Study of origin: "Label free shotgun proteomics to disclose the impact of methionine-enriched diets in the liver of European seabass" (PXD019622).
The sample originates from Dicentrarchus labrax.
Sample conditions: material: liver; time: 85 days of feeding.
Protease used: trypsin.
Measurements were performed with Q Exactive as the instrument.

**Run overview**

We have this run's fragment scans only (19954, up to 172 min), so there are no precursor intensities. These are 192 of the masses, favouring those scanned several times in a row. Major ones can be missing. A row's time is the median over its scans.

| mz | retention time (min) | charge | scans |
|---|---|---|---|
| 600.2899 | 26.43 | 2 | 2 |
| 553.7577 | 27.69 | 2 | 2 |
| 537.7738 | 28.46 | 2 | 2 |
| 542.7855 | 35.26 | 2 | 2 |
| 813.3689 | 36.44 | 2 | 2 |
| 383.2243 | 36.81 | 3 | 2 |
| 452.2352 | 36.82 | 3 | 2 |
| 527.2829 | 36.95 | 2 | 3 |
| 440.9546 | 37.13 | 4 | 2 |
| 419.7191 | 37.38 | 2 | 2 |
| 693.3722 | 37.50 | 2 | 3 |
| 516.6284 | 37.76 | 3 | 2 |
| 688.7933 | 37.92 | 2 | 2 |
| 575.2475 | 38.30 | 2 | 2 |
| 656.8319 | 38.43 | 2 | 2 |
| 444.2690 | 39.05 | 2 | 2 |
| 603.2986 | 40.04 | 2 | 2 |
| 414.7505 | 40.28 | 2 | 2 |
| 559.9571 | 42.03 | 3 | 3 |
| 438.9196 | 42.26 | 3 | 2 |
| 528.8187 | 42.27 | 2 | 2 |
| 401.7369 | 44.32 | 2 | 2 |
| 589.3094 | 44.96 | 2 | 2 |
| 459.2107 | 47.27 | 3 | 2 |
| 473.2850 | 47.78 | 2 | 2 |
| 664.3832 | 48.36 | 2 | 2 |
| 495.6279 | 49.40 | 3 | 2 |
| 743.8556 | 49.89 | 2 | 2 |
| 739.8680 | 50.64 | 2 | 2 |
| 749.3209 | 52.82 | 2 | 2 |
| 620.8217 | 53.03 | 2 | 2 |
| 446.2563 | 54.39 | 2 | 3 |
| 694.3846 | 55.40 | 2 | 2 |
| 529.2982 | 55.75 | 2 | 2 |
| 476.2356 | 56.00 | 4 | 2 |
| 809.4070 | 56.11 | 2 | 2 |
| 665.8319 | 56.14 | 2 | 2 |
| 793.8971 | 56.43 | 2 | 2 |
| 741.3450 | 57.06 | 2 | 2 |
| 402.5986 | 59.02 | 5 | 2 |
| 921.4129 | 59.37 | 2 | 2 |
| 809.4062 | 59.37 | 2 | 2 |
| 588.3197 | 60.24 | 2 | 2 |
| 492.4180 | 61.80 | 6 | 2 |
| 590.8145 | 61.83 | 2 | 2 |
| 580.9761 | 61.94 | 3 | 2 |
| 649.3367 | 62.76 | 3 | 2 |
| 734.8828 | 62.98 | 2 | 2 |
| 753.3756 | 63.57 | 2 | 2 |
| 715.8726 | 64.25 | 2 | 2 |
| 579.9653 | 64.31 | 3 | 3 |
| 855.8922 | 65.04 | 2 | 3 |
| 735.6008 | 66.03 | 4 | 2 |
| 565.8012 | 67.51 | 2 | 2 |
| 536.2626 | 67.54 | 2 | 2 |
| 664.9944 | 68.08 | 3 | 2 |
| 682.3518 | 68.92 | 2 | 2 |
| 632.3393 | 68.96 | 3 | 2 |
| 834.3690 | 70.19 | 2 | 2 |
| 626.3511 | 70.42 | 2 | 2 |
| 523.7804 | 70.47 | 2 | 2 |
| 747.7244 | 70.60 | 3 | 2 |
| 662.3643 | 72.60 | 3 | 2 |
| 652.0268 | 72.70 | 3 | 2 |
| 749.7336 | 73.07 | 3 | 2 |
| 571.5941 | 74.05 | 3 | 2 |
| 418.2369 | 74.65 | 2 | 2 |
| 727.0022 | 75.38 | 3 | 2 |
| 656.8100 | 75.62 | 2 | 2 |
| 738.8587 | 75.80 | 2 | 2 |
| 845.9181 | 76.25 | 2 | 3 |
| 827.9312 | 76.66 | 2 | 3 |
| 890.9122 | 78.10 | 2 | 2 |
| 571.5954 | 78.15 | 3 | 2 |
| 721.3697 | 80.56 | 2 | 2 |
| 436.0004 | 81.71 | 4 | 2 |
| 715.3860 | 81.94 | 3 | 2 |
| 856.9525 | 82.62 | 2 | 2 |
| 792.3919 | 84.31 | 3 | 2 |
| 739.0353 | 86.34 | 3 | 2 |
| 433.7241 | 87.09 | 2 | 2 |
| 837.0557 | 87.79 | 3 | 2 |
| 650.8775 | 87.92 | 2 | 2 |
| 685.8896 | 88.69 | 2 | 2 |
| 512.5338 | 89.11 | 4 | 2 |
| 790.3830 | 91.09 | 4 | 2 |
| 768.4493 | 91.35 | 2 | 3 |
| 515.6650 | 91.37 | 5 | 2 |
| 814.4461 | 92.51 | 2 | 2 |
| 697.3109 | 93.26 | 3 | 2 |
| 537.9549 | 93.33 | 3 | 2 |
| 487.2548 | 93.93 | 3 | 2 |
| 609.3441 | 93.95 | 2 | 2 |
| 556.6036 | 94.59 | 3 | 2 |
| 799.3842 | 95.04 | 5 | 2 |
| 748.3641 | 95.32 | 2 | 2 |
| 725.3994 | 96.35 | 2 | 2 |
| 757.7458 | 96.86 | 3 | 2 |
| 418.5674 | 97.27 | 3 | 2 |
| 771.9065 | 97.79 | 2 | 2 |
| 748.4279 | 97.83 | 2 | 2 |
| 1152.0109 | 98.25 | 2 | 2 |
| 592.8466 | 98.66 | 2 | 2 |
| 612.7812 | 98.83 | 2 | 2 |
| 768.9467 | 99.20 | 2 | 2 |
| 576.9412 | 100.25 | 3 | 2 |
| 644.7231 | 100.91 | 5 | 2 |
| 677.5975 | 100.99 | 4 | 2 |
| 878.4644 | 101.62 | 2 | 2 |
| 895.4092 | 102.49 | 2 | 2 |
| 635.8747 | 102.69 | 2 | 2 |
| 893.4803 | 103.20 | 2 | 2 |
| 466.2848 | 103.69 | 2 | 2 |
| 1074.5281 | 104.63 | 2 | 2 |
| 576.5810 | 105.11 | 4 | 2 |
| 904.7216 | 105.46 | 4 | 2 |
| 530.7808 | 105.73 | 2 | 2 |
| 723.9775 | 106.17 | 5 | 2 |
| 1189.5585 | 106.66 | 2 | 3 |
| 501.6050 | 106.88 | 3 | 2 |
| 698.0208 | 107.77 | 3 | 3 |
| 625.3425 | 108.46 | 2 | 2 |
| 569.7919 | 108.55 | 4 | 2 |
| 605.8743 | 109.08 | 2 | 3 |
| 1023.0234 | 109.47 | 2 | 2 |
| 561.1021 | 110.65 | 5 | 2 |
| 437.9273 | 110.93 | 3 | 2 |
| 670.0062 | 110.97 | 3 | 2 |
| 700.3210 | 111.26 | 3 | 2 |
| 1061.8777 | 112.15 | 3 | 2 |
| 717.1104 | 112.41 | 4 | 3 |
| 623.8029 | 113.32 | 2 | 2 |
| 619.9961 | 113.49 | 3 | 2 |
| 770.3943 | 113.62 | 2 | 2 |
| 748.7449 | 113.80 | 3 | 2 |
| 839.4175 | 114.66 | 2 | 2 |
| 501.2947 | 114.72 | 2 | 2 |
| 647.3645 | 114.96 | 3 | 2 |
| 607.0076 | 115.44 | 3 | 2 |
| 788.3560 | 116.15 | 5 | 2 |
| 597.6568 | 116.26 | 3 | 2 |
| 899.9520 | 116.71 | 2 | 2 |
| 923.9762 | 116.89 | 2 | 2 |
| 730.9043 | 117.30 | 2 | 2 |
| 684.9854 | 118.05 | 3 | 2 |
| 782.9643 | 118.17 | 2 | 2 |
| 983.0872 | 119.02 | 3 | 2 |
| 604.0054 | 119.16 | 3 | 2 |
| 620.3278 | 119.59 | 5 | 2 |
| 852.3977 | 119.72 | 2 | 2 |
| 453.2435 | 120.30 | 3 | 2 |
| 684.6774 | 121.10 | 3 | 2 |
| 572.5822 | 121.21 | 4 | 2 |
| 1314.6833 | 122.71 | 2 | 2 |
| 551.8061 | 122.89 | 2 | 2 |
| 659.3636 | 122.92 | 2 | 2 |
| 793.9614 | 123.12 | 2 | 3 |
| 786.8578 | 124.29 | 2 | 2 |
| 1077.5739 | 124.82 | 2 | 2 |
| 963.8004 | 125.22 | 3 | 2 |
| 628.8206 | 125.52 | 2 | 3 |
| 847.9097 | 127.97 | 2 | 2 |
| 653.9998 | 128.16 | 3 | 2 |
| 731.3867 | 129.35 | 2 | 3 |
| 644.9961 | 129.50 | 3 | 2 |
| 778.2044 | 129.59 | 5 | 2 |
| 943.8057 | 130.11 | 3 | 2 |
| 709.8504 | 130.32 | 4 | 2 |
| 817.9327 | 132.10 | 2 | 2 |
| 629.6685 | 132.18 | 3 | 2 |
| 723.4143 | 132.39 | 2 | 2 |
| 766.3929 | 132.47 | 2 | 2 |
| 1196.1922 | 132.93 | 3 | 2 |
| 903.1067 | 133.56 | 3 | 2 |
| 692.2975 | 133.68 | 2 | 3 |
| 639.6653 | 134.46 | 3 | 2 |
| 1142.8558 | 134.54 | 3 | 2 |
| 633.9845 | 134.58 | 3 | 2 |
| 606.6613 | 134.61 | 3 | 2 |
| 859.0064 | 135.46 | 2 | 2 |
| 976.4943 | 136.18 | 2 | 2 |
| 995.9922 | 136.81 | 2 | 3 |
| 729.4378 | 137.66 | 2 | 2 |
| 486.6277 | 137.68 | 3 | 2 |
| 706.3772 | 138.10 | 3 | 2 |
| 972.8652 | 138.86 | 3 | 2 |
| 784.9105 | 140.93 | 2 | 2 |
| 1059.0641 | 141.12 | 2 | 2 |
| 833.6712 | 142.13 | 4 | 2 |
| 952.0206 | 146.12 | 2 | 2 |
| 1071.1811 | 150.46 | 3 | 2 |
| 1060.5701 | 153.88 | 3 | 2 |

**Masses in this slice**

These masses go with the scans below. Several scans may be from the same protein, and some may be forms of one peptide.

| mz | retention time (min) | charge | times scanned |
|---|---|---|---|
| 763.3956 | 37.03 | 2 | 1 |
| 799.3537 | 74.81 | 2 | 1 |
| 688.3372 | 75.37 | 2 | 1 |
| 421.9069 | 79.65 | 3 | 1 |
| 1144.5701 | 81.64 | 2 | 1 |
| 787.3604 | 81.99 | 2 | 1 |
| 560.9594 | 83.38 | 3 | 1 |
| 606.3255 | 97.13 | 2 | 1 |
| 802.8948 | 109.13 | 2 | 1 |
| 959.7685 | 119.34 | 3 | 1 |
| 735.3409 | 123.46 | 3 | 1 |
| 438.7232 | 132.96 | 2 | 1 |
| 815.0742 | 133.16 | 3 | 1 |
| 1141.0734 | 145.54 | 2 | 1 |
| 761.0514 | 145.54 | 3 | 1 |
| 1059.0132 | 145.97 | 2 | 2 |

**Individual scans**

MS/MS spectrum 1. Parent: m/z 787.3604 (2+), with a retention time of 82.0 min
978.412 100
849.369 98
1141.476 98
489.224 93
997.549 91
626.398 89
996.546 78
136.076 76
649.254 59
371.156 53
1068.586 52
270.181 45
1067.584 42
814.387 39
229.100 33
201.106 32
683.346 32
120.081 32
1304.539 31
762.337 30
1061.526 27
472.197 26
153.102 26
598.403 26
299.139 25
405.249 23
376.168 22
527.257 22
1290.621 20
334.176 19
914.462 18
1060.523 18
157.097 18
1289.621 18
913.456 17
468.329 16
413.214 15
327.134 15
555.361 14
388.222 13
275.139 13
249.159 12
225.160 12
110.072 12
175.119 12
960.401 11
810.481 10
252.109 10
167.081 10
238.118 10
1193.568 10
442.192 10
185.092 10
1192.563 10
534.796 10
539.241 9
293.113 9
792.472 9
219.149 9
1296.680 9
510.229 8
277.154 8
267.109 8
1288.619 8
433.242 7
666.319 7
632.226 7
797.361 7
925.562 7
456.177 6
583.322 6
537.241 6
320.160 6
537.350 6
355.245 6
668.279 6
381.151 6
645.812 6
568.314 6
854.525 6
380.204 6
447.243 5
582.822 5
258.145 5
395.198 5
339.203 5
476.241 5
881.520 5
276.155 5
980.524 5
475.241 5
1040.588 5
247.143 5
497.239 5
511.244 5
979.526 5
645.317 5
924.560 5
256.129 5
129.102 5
Fragment annotation:
  175.12 y1 +R
  489.22 y4 +PGC[Carbamidomethyl]
  649.25 y5 +C[Carbamidomethyl]
  762.34 y6 +L
  849.37 y7 +S
  978.41 y8 +E
  1141.48 y9 +Y
  1304.54 y10 +Y
  157.10 b2 +VG
  270.18 b3 +L
  433.24 b4 +Y
  472.20 y4-NH3
  632.23 y5-NH3
  960.40 y8-H2O
  129.10 a2
  405.25 a4
  334.18 internal GLY
  456.18 internal YYE
  497.24 internal GLYY
  136.08 immonium Y
Best match: VGLYYESLC[Carbamidomethyl]PGC[Carbamidomethyl]R
Estimated confidence: 0.99

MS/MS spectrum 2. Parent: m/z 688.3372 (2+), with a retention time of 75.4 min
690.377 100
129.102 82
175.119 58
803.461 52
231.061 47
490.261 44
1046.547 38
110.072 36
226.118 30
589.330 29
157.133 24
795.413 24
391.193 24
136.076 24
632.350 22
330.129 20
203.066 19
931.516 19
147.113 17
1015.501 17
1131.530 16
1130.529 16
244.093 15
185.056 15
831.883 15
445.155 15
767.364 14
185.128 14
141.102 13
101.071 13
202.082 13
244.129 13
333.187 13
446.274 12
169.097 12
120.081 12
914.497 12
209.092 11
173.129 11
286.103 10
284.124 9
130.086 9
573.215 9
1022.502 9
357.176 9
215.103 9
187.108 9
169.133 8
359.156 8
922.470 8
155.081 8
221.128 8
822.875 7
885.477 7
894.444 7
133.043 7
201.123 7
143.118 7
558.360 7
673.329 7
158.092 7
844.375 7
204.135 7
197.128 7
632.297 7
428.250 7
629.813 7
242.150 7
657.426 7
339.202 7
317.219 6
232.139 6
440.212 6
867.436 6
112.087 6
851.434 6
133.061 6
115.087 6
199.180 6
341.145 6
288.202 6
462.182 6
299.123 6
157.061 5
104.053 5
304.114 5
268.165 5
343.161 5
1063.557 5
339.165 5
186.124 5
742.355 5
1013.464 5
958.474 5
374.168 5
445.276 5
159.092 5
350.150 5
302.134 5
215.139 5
Fragment annotation:
  175.12 y1 +R
  391.19 y3 +TD
  490.26 y4 +V
  589.33 y5 +V
  690.38 y6 +T
  803.46 y7 +L
  931.52 y8 +Q
  1046.55 y9 +D
  231.06 b2 +DD
  330.13 b3 +V
  445.16 b4 +D
  573.22 b5 +Q
  158.09 y1-NH3
  374.17 y3-NH3
  914.50 y8-NH3
  203.07 a2
  302.13 a3
  343.16 internal VDQ
  357.18 internal DQL
  101.07 immonium Q
  112.09 immonium R-NH3
Best match: DDVDQLTVVTDR
Estimated confidence: 0.99

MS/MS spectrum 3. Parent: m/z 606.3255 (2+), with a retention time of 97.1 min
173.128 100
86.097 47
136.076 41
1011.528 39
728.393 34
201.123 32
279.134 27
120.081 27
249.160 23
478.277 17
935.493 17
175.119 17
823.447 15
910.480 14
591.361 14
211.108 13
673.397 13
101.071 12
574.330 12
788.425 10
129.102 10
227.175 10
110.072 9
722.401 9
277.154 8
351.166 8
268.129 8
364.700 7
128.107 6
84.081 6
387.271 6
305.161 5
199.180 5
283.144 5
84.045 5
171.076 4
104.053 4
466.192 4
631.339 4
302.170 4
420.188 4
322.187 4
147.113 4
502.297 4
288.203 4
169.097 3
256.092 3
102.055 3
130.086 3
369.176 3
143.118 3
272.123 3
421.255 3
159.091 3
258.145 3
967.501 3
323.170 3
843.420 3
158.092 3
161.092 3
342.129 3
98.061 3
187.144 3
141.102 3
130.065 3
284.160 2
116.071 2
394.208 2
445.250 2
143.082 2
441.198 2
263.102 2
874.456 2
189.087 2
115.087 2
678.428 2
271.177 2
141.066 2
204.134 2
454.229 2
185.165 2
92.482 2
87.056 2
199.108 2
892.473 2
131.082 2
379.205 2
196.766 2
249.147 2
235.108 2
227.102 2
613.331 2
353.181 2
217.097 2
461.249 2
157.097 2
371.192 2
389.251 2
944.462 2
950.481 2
Fragment annotation:
  175.12 y1 +R
  322.19 y2 +F
  421.26 y3 +V
  478.28 y4 +G
  591.36 y5 +L
  722.40 y6 +M
  823.45 y7 +T
  910.48 y8 +S
  1011.53 y9 +T
  201.12 b2 +TV
  302.17 b3 +T
  158.09 y1-NH3
  305.16 y2-NH3
  461.25 y4-NH3
  574.33 y5-NH3
  892.47 y8-H2O
  284.16 b3-H2O
  371.19 b4-H2O
  173.13 a2
  129.10 internal GV-CO
  157.10 internal GV
  161.09 internal TS-CO
  171.08 internal TS-H2O
  189.09 internal TS
  86.10 immonium L/I
  104.05 immonium M
  120.08 immonium F
Best match: TVTSTMLGVFR
Estimated confidence: 0.99

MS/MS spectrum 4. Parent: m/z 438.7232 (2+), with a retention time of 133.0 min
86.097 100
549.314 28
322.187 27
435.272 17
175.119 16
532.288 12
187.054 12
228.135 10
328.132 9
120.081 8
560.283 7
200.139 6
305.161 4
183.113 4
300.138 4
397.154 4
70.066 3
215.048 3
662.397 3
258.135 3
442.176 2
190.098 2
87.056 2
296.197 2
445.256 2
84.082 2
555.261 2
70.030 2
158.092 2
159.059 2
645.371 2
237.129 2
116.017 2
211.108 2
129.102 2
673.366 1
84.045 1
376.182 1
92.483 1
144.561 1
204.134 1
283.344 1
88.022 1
Fragment annotation:
  175.12 y1 +R
  322.19 y2 +F
  435.27 y3 +I
  549.31 y4 +N
  662.40 y5 +L
  215.05 b2 +C[Pyro-carbamidomethyl]A
  328.13 b3 +L
  442.18 b4 +N
  555.26 b5 +I
  158.09 y1-NH3
  305.16 y2-NH3
  532.29 y4-NH3
  645.37 y5-NH3
  116.02 a1
  187.05 a2
  300.14 a3
  200.14 internal LN-CO
  228.14 internal LN
  86.10 immonium L/I
  87.06 immonium N
  120.08 immonium F
Best match: C[Pyro-carbamidomethyl]ALNIFR
Estimated confidence: 0.75

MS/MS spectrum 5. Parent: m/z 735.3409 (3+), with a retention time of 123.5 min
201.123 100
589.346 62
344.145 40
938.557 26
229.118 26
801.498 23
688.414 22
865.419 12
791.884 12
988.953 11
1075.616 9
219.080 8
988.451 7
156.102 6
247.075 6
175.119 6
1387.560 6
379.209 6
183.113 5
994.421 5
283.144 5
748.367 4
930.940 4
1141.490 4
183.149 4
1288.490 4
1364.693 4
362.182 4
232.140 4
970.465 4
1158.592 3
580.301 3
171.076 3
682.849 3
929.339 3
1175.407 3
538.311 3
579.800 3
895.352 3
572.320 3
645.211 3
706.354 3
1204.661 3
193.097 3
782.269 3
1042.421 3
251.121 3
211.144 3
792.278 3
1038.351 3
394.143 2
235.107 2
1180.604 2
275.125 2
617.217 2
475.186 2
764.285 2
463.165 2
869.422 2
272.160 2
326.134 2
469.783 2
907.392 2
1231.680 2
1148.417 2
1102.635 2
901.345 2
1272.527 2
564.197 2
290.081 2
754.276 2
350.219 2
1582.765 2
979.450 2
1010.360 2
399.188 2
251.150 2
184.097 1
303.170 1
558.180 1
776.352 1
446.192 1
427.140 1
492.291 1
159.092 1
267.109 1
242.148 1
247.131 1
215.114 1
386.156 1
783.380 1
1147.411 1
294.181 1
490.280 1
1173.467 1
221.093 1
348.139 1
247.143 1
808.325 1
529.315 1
Fragment annotation:
  175.12 y1 +R
  232.14 y2 +G
  379.21 y3 +F
  492.29 y4 +I
  589.35 y5 +P
  688.41 y6 +V
  801.50 y7 +L
  938.56 y8 +H
  469.78 y8^2
  1075.62 y9 +H
  538.31 y9^2
  1204.66 y10 +E
  1364.69 y11 +C[Carbamidomethyl]
  682.85 y11^2
  748.37 y12^2 +M
  1582.77 y13 +S
  791.88 y13^2
  865.42 y14^2 +F
  930.94 y15^2 +M
  988.45 y16^2 +D
  229.12 b2 +DI
  344.15 b3 +D
  475.19 b4 +M
  215.11 y2-NH3
  362.18 y3-NH3
  572.32 y5-NH3
  979.45 y16-H2O^2
  326.13 b3-H2O
  201.12 a2
  183.15 internal PI-CO
  211.14 internal PI
  219.08 internal SM
  235.11 internal FS
  247.08 internal DM
  247.13 internal HH-CO
  251.15 internal HL
  267.11 internal EH
  275.13 internal HH
  290.08 internal C[Carbamidomethyl]E
  350.22 internal HLV
  394.14 internal DMF
  427.14 internal C[Carbamidomethyl]EH
  558.18 internal MC[Carbamidomethyl]EH
  564.20 internal C[Carbamidomethyl]EHH
  988.95 y16^2 iso1
Best match: DIDMFSMC[Carbamidomethyl]EHHLVPIFGR
Estimated confidence: 0.99

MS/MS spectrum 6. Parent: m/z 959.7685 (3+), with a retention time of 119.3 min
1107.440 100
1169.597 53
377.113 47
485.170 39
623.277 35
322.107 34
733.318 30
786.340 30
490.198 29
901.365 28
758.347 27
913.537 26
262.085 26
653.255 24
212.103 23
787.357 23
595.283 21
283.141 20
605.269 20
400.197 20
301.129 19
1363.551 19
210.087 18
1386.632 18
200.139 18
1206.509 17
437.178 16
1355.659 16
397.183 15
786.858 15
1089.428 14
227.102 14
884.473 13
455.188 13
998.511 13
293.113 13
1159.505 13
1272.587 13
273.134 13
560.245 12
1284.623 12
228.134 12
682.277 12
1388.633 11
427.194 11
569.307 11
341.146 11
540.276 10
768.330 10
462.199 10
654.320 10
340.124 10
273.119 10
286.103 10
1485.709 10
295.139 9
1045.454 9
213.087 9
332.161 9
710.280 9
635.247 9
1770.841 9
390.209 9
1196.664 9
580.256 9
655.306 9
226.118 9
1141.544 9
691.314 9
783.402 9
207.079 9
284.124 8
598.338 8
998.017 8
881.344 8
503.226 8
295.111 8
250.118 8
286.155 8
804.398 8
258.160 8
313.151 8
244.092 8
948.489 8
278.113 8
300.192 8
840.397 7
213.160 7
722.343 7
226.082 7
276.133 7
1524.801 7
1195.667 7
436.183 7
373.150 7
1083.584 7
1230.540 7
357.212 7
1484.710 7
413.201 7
Fragment annotation: -
Best match: unknown

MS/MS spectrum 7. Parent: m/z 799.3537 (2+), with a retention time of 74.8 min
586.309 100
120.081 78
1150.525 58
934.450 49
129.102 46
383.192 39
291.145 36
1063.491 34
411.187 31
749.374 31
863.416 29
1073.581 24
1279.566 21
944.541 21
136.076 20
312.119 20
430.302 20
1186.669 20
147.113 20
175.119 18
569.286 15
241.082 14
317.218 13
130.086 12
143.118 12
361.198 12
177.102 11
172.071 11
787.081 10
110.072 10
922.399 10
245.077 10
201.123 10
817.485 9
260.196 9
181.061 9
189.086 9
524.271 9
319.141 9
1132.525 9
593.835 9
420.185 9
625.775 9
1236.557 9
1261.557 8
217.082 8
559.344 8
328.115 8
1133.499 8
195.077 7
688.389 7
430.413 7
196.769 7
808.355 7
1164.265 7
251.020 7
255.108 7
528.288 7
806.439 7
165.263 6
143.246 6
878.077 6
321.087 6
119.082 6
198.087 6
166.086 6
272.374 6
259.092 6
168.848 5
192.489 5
Fragment annotation:
  175.12 y1 +R
  361.20 y2 +W
  586.31 y4 +PQ
  749.37 y5 +Y
  863.42 y6 +N
  934.45 y7 +A
  1063.49 y8 +E
  1150.53 y9 +S
  1279.57 y10 +E
  172.07 b3 +GGG
  319.14 b4 +F
  569.29 y4-NH3
  1132.53 y9-H2O
  1133.50 y9-NH3
  1261.56 y10-H2O
  291.15 a4
  189.09 internal ES-CO
  217.08 internal ES
  120.08 immonium F
  136.08 immonium Y
Best match: GGGFESEANYPQWR
Estimated confidence: 0.99

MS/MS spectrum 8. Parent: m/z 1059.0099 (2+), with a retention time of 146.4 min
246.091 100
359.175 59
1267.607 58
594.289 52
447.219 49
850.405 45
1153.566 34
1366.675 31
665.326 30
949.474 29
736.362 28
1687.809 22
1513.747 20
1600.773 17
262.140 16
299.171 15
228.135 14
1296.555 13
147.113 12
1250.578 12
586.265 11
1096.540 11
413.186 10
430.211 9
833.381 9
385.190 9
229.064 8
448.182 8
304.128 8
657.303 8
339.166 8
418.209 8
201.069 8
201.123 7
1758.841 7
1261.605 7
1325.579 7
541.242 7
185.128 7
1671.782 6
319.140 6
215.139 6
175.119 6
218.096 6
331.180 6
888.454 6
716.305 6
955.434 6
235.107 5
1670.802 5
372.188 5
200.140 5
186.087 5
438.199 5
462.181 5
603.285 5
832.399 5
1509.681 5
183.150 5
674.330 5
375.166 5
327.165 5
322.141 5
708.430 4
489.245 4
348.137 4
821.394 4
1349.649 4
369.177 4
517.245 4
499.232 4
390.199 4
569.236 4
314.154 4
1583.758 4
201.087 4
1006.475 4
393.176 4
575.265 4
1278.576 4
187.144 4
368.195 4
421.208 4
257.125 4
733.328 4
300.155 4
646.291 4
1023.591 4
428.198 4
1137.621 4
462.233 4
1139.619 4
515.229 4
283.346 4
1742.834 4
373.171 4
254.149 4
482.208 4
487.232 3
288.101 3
Fragment annotation:
  147.11 y1 +K
  262.14 y2 +D
  390.20 y3 +Q
  447.22 y4 +G
  594.29 y5 +F
  665.33 y6 +A
  736.36 y7 +A
  949.47 y9 +VN
  1096.54 y10 +F
  1153.57 y11 +G
  1366.68 y13 +VN
  1513.75 y14 +F
  1600.77 y15 +S
  1687.81 y16 +S
  1758.84 y17 +A
  246.09 b2 +MN
  359.18 b3 +L
  430.21 b4 +A
  517.25 b5 +S
  850.41 b8 +SFV
  1267.61 b12
  1670.80 b16
  372.19 y3-H2O
  373.17 y3-NH3
  1349.65 y13-NH3
  1583.76 y15-NH3
  229.06 b2-NH3
  413.19 b4-NH3
  499.23 b5-H2O
  586.27 b6-H2O
  733.33 b7-H2O
  832.40 b8-H2O
  833.38 b8-NH3
  1250.58 b12-NH3
  218.10 a2
  331.18 a3
  489.25 a5
  185.13 internal LA
  186.09 internal NA
  200.14 internal NL-CO
  228.14 internal NL
  235.11 internal SF
  257.13 internal NAA
  299.17 internal NLA
  304.13 internal SSF-H2O
  319.14 internal NGF
  322.14 internal SSF
  393.18 internal ASSF
  418.21 internal FVNG
  421.21 internal SSFV
  448.18 internal FGQD
Best match: MNLASSFVNGFVNAAFGQDK
Estimated confidence: 0.99

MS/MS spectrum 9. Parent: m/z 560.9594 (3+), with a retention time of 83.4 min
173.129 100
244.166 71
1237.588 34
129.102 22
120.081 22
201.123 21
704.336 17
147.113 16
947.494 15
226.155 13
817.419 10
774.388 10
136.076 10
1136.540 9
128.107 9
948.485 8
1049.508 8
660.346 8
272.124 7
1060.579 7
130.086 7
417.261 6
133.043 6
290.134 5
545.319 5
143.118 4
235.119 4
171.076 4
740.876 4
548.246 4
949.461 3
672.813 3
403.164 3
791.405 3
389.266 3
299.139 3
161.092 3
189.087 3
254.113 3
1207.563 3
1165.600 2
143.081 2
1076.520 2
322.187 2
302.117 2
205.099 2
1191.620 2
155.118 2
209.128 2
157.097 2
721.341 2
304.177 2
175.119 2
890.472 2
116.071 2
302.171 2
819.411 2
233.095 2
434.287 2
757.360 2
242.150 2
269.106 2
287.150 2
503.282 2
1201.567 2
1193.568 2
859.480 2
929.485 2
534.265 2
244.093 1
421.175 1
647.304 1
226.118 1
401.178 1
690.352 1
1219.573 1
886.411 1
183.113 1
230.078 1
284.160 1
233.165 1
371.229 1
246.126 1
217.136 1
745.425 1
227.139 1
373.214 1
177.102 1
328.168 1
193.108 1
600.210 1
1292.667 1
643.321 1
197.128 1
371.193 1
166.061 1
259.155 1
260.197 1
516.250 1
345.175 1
Compared with scan 3, the neutral mass is about 469.22 Da heavier. Shared peaks include scan 3's b2 and b3. Moved by the same mass: that scan's y4 to 947.49 (y8 here), y5 to 1060.58 (y9 here), y6 to 1191.62 (y10 here), y7 to 1292.67 (y11 here).
Fragment annotation:
  147.11 y1 +K
  244.17 y2 +P
  947.49 y8
  1060.58 y9 +L
  1191.62 y10 +M
  1292.67 y11 +T
  690.35 y12^2 +S
  740.88 y13^2 +T
  201.12 b2 +TV
  302.17 b3 +T
  791.41 b8
  890.47 b9 +V
  129.10 y1-H2O
  130.09 y1-NH3
  226.16 y2-H2O
  227.14 y2-NH3
  929.49 y8-H2O
  183.11 b2-H2O
  284.16 b3-H2O
  371.19 b4-H2O
  173.13 a2
  157.10 internal GV
  161.09 internal TS-CO
  171.08 internal TS-H2O
  189.09 internal TS
  205.10 internal TM-CO
  233.10 internal TM
  272.12 internal TST-H2O
  290.13 internal TST
  401.18 internal RED
  421.18 internal TSTM
  548.25 internal FRED
  120.08 immonium F
Best match: TVTSTMLGVFREDPK
Estimated confidence: 0.99
Probably co-isolated: RFIQDNIFGIC[Carbamidomethyl]PHMTDDNKDQLK, 5+, precursor 561.87. Ions: y2 260.20, b2 304.18, b3 417.26, y4 503.28, b4 545.32, b5 660.35, y6 745.43, b6 774.39, y9 1076.52, y10 1207.56

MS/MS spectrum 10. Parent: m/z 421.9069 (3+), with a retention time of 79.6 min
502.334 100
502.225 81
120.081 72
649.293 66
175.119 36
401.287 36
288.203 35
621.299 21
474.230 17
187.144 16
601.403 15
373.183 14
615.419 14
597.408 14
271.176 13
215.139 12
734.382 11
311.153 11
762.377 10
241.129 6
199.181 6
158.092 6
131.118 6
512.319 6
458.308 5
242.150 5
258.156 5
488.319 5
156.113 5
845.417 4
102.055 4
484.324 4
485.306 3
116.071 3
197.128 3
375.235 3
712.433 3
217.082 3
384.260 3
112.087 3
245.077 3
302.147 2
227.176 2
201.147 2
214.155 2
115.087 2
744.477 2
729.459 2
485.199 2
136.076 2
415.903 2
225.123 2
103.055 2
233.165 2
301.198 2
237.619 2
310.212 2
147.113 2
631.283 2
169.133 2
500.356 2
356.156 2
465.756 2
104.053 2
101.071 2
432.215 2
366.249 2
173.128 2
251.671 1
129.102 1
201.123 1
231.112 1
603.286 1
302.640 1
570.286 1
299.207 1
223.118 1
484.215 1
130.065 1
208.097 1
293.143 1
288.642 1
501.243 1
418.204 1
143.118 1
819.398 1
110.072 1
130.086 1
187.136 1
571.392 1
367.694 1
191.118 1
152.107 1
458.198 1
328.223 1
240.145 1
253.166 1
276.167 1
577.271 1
Fragment annotation:
  175.12 y1 +R
  288.20 y2 +I
  401.29 y3 +L
  201.15 y3^2
  502.33 y4 +T
  251.67 y4^2
  615.42 y5 +L
  258.16 b2 +TR
  373.18 b3 +D
  502.23 b4 +E
  649.29 b5 +F
  762.38 b6 +L
  432.22 b7^2 +T
  158.09 y1-NH3
  271.18 y2-NH3
  384.26 y3-NH3
  484.32 y4-H2O
  485.31 y4-NH3
  597.41 y5-H2O
  299.21 y5-H2O^2
  744.48 y6-H2O
  240.15 b2-H2O
  241.13 b2-NH3
  356.16 b3-NH3
  484.22 b4-H2O
  485.20 b4-NH3
  631.28 b5-H2O
  845.42 b7-H2O
  474.23 a4
  621.30 a5
  734.38 a6
  415.90 prec-H2O^3
  187.14 internal LT-CO
  197.13 internal LT-H2O
  199.18 internal LI-CO
  215.14 internal LT
  217.08 internal DE-CO
  227.18 internal LI
  245.08 internal DE
  310.21 internal LTL-H2O
  328.22 internal LTL
  102.06 immonium E
  112.09 immonium R-NH3
  120.08 immonium F
Best match: TRDEFLTLIR
Estimated confidence: 0.99
Probably co-isolated: LQILSLR, 2+, precursor 421.78. Ions: b2 242.15, y3 375.24, y4 488.32, y5 601.40, y6 729.46

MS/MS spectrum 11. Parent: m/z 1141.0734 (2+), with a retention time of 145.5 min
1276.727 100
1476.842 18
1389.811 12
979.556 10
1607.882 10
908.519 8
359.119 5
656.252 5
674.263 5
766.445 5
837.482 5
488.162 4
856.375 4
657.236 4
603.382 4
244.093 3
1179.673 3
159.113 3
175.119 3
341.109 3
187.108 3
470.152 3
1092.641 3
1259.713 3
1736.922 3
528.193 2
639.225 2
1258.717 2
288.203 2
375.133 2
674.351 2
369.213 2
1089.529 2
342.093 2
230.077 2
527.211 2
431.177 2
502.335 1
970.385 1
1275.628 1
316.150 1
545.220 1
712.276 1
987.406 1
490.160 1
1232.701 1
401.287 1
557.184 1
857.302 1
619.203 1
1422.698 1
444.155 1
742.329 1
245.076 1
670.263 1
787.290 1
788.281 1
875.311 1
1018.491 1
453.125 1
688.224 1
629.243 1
Fragment annotation:
  175.12 y1 +R
  288.20 y2 +L
  401.29 y3 +I
  502.34 y4 +T
  603.38 y5 +T
  766.45 y6 +Y
  837.48 y7 +A
  908.52 y8 +A
  979.56 y9 +A
  1092.64 y10 +L
  1179.67 y11 +S
  1276.73 y12 +P
  1389.81 y13 +L
  1476.84 y14 +S
  1607.88 y15 +M
  1736.92 y16 +E
  187.11 b2 +SV
  316.15 b3 +E
  431.18 b4 +D
  545.22 b5 +N
  674.26 b6 +E
  1258.72 y12-H2O
  527.21 b5-H2O
  528.19 b5-NH3
  656.25 b6-H2O
  657.24 b6-NH3
  787.29 b7-H2O
  788.28 b7-NH3
  875.31 b8-NH3
  987.41 b9-H2O
  159.11 a2
  230.08 internal DN
  244.09 internal NE
  245.08 internal ED
  341.11 internal EDN-H2O
  359.12 internal EDN
  369.21 internal PSLA
  375.13 internal NEM
  488.16 internal EDNE
  490.16 internal DNEM
  1259.71 y12-H2O iso1
Best match: SVEDNEMSLPSLAAAYTTILR
Estimated confidence: 0.99
Probably co-isolated: SWDSLAEAFSVASAADALSNNR, 2+, precursor 1141.54. Ions: y10 1018.49, y11 1089.53, y13 1275.63, y14 1422.70

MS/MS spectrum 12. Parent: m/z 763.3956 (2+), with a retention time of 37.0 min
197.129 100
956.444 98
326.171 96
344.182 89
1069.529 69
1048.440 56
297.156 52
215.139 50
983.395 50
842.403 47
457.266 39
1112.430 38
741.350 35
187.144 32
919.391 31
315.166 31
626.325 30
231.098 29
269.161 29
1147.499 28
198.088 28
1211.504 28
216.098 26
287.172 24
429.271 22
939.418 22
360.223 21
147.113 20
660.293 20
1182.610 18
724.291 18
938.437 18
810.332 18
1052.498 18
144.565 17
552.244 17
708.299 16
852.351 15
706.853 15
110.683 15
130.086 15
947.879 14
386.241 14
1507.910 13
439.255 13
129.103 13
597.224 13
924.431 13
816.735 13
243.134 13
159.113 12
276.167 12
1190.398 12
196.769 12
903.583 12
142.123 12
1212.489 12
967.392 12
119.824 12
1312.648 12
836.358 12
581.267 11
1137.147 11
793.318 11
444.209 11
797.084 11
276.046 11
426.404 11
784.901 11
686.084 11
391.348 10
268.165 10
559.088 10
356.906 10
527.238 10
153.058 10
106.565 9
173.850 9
Fragment annotation:
  147.11 y1 +K
  360.22 y3 +NV
  626.33 y5 +HE
  741.35 y6 +D
  842.40 y7 +T
  956.44 y8 +N
  1069.53 y9 +I
  1182.61 y10 +I
  706.85 y12^2 +TE
  215.14 b2 +LT
  344.18 b3 +E
  457.27 b4 +I
  129.10 y1-H2O
  130.09 y1-NH3
  938.44 y8-H2O
  939.42 y8-NH3
  1052.50 y9-NH3
  197.13 b2-H2O
  326.17 b3-H2O
  439.26 b4-H2O
  187.14 a2
  429.27 a4
  231.10 internal TE
  243.13 internal EI
  444.21 internal INTD
Best match: LTEIINTDHENVK
Estimated confidence: 0.99
Probably co-isolated: AGSVVEMQGDEM[Oxidation]TR, 2+, precursor 763.33. Ions: b3 216.10, y2 276.17, b4 315.17, y4 552.24, y6 724.29, y7 852.35, y8 983.40, y9 1112.43, y10 1211.50

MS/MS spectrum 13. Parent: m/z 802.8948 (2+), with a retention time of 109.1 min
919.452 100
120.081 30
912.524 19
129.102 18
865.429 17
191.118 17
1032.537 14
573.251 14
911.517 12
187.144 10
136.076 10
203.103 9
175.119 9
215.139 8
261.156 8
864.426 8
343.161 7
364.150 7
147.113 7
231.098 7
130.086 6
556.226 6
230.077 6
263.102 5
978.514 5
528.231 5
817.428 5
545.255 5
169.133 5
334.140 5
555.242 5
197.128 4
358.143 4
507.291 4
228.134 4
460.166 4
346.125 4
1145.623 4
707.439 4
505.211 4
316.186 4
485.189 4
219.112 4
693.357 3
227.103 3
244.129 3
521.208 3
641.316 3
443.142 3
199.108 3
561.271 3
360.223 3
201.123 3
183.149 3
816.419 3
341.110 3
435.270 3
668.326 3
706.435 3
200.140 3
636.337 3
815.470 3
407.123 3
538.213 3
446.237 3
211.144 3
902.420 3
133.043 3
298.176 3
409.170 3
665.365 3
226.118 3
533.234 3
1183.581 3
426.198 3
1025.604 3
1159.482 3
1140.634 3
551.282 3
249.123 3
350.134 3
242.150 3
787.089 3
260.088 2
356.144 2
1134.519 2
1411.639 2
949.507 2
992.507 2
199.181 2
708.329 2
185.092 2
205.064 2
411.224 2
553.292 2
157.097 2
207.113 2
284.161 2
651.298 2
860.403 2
Fragment annotation:
  175.12 y1 +R
  435.27 y3 +FL
  693.36 y5 +EE
  919.45 y7 +PE
  1032.54 y8 +I
  1145.62 y9 +L
  231.10 b2 +TE
  346.13 b3 +D
  460.17 b4 +N
  573.25 b5 +L
  902.42 y7-NH3
  443.14 b4-NH3
  555.24 b5-H2O
  556.23 b5-NH3
  668.33 b6-H2O
  203.10 a2
  545.26 a5
  343.16 internal DNL
  356.14 internal PEE
  485.19 internal PEEE
  120.08 immonium F
Best match: TEDNLIPEEEFLR
Estimated confidence: 0.99

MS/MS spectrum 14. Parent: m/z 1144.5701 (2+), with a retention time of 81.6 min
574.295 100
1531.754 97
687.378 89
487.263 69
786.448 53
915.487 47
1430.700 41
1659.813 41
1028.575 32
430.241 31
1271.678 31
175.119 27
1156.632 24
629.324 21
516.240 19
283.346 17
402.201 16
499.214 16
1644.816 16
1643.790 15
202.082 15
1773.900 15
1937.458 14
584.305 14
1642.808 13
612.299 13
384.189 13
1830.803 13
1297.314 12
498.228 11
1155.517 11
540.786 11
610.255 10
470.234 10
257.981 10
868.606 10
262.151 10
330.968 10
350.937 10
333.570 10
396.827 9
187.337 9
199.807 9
Fragment annotation:
  175.12 y1 +R
  262.15 y2 +S
  430.24 y4 +PA
  487.26 y5 +G
  574.30 y6 +S
  687.38 y7 +L
  786.45 y8 +V
  915.49 y9 +E
  1028.58 y10 +L
  1156.63 y11 +Q
  1430.70 y13 +C[Carbamidomethyl]N
  1531.75 y14 +T
  1659.81 y15 +Q
  402.20 b4
  516.24 b5 +N
  629.32 b6 +L
  470.23 y5-NH3
  384.19 b4-H2O
  498.23 b5-H2O
  499.21 b5-NH3
  612.30 b6-NH3
  202.08 internal SN
Best match: ISNSNLQTC[Carbamidomethyl]NQLEVLSGPASR
Estimated confidence: 0.99

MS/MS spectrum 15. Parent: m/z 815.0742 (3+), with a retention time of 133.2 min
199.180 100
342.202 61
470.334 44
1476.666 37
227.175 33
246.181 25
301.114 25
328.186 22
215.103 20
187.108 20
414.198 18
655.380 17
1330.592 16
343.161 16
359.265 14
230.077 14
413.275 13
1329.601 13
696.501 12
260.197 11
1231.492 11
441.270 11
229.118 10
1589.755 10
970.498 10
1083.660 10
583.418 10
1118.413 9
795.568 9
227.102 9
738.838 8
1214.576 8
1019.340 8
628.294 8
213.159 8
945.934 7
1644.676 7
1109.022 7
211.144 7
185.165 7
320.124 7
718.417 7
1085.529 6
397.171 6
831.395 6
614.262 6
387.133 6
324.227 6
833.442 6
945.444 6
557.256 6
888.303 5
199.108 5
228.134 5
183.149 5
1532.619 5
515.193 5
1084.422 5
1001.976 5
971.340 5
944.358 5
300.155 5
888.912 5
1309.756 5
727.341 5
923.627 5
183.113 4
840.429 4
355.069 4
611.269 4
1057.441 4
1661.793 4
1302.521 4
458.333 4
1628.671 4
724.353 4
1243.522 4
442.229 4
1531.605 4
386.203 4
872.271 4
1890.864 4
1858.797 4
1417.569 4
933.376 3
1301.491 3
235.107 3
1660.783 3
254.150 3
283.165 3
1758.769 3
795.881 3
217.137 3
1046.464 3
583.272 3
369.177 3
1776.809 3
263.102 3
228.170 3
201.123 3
Fragment annotation:
  246.18 y2 +VK
  359.27 y3 +I
  458.33 y4 +V
  718.42 y6 +EM
  833.44 y7 +D
  970.50 y8 +H
  1085.53 y9 +D
  1214.58 y10 +E
  1329.60 y11 +D
  1476.67 y12 +F
  738.84 y12^2
  1589.76 y13 +I
  1660.78 y14 +A
  1001.98 y17^2 +LND
  1109.02 y19^2 +DV
  227.18 b2 +II
  342.20 b3 +D
  441.27 b4 +V
  228.17 y2-H2O
  199.18 a2
  413.28 a4
  300.16 internal DAI
  301.11 internal NDA
  328.19 internal IDV
  343.16 internal LND
  414.20 internal LNDA
  442.23 internal DVLN
  1661.79 y14 iso1
Best match: IIDVLNDAIFDEDHDEMVIVK
Estimated confidence: 0.99

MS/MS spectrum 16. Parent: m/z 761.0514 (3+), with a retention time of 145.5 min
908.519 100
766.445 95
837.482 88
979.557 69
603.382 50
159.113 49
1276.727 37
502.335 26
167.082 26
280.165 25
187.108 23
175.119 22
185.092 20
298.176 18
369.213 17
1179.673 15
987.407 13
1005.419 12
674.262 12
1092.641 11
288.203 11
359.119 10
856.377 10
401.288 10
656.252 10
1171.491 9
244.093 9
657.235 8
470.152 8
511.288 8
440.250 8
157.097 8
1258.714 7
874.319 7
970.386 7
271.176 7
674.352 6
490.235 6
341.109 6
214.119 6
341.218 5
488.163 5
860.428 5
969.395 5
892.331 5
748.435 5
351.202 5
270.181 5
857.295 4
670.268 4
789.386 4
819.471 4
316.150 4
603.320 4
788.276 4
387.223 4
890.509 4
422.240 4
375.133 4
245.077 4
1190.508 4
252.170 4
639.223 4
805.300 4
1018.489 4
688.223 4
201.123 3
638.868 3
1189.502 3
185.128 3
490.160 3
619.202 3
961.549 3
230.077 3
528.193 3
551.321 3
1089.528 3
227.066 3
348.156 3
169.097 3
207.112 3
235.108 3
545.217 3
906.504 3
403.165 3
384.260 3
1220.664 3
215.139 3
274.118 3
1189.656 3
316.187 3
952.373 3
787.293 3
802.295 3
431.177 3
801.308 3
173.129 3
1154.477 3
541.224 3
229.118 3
Same neutral mass as scan 11, at another charge and at about the same time. The peaks in common include that scan's y5, y6, y7, y8, y9, y10, y11 and y12.
Fragment annotation:
  175.12 y1 +R
  288.20 y2 +L
  401.29 y3 +I
  502.34 y4 +T
  603.38 y5 +T
  766.45 y6 +Y
  837.48 y7 +A
  908.52 y8 +A
  979.56 y9 +A
  1092.64 y10 +L
  1179.67 y11 +S
  1276.73 y12 +P
  638.87 y12^2
  187.11 b2 +SV
  316.15 b3 +E
  431.18 b4 +D
  545.22 b5 +N
  674.26 b6 +E
  805.30 b7 +M
  892.33 b8 +S
  1005.42 b9 +L
  1189.50 b11 +PS
  271.18 y2-NH3
  384.26 y3-NH3
  748.44 y6-H2O
  819.47 y7-H2O
  890.51 y8-H2O
  961.55 y9-H2O
  1258.71 y12-H2O
  169.10 b2-H2O
  528.19 b5-NH3
  656.25 b6-H2O
  657.24 b6-NH3
  787.29 b7-H2O
  788.28 b7-NH3
  874.32 b8-H2O
  987.41 b9-H2O
  1171.49 b11-H2O
  159.11 a2
  157.10 internal PS-CO
  167.08 internal PS-H2O
  173.13 internal SL-CO
  185.09 internal PS
  185.13 internal LA
  201.12 internal SL
  207.11 internal AY-CO
  214.12 internal AAA
  215.14 internal TI
  227.07 internal ED-H2O
  229.12 internal VE
  230.08 internal DN
  235.11 internal AY
  244.09 internal NE
  245.08 internal ED
  280.17 internal SLP-H2O
  298.18 internal SLP
  316.19 internal TTI
  341.11 internal EDN-H2O
  359.12 internal EDN
  369.21 internal PSLA
  375.13 internal NEM
  440.25 internal PSLAA
  488.16 internal EDNE
  490.16 internal DNEM
  511.29 internal PSLAAA
  1190.51 b11 iso1
Best match: SVEDNEMSLPSLAAAYTTILR
Estimated confidence: 0.99
Probably co-isolated: SWDSLAEAFSVASAADALSNNR, 3+, precursor 761.36. Ions: b2 274.12, y4 490.24, y5 603.32, y7 789.39, y10 1018.49, y11 1089.53

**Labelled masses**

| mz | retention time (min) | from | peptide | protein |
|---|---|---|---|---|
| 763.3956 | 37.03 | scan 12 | LTEIINTDHENVK | Glycerol-3-phosphate dehydrogenase [NAD(+)] (A0A8C4IJD5) |
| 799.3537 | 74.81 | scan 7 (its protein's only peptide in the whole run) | GGGFESEANYPQWR | mtmr9 (rests on one peptide) |
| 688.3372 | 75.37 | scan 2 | DDVDQLTVVTDR | Alpha-mannosidase (A0A8C4GJ94) |
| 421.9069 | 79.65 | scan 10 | TRDEFLTLIR | gch1 |
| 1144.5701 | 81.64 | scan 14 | ISNSNLQTC[Carbamidomethyl]NQLEVLSGPASR | Alpha-mannosidase (A0A8C4GJ94) |
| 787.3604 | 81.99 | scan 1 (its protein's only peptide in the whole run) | VGLYYESLC[Carbamidomethyl]PGC[Carbamidomethyl]R | Gamma-interferon-inducible lysosomal thiol reductase (A0A8C4DQU4) (rests on one peptide) |
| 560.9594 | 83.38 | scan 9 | TVTSTMLGVFREDPK | gch1 |
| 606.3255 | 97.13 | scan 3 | TVTSTMLGVFR | gch1 |
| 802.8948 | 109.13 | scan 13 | TEDNLIPEEEFLR | a variant or close relative of Splicing factor 3A subunit 1 (A0A8C4DF62) |
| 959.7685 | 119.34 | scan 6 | unlabelled | - |
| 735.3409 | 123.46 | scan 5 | DIDMFSMC[Carbamidomethyl]EHHLVPIFGR | gch1 |
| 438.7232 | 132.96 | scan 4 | C[Pyro-carbamidomethyl]ALNIFR (uncertain) | 26S proteasome non-ATPase regulatory subunit 2 (A0A8C4GVS0), if the peptide is right |
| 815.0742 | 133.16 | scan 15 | IIDVLNDAIFDEDHDEMVIVK | gch1 |
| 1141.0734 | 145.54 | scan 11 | SVEDNEMSLPSLAAAYTTILR | gch1 |
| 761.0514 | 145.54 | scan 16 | SVEDNEMSLPSLAAAYTTILR | gch1 |
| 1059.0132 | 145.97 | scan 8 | MNLASSFVNGFVNAAFGQDK | 26S proteasome non-ATPase regulatory subunit 2 (A0A8C4GVS0) |

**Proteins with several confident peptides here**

- Scans 2 and 14: 2 peptides of Alpha-mannosidase (A0A8C4GJ94). These scans cover residues 396-416 and 778-789 of its 997 residues.
- Scans 3, 5, 9, 10, 11, 15 and 16: 6 peptides of GTP cyclohydrolase 1 (gch1, A0A8P4KT76). These scans cover residues 72-92, 125-163 and 237-261 of its 262 residues.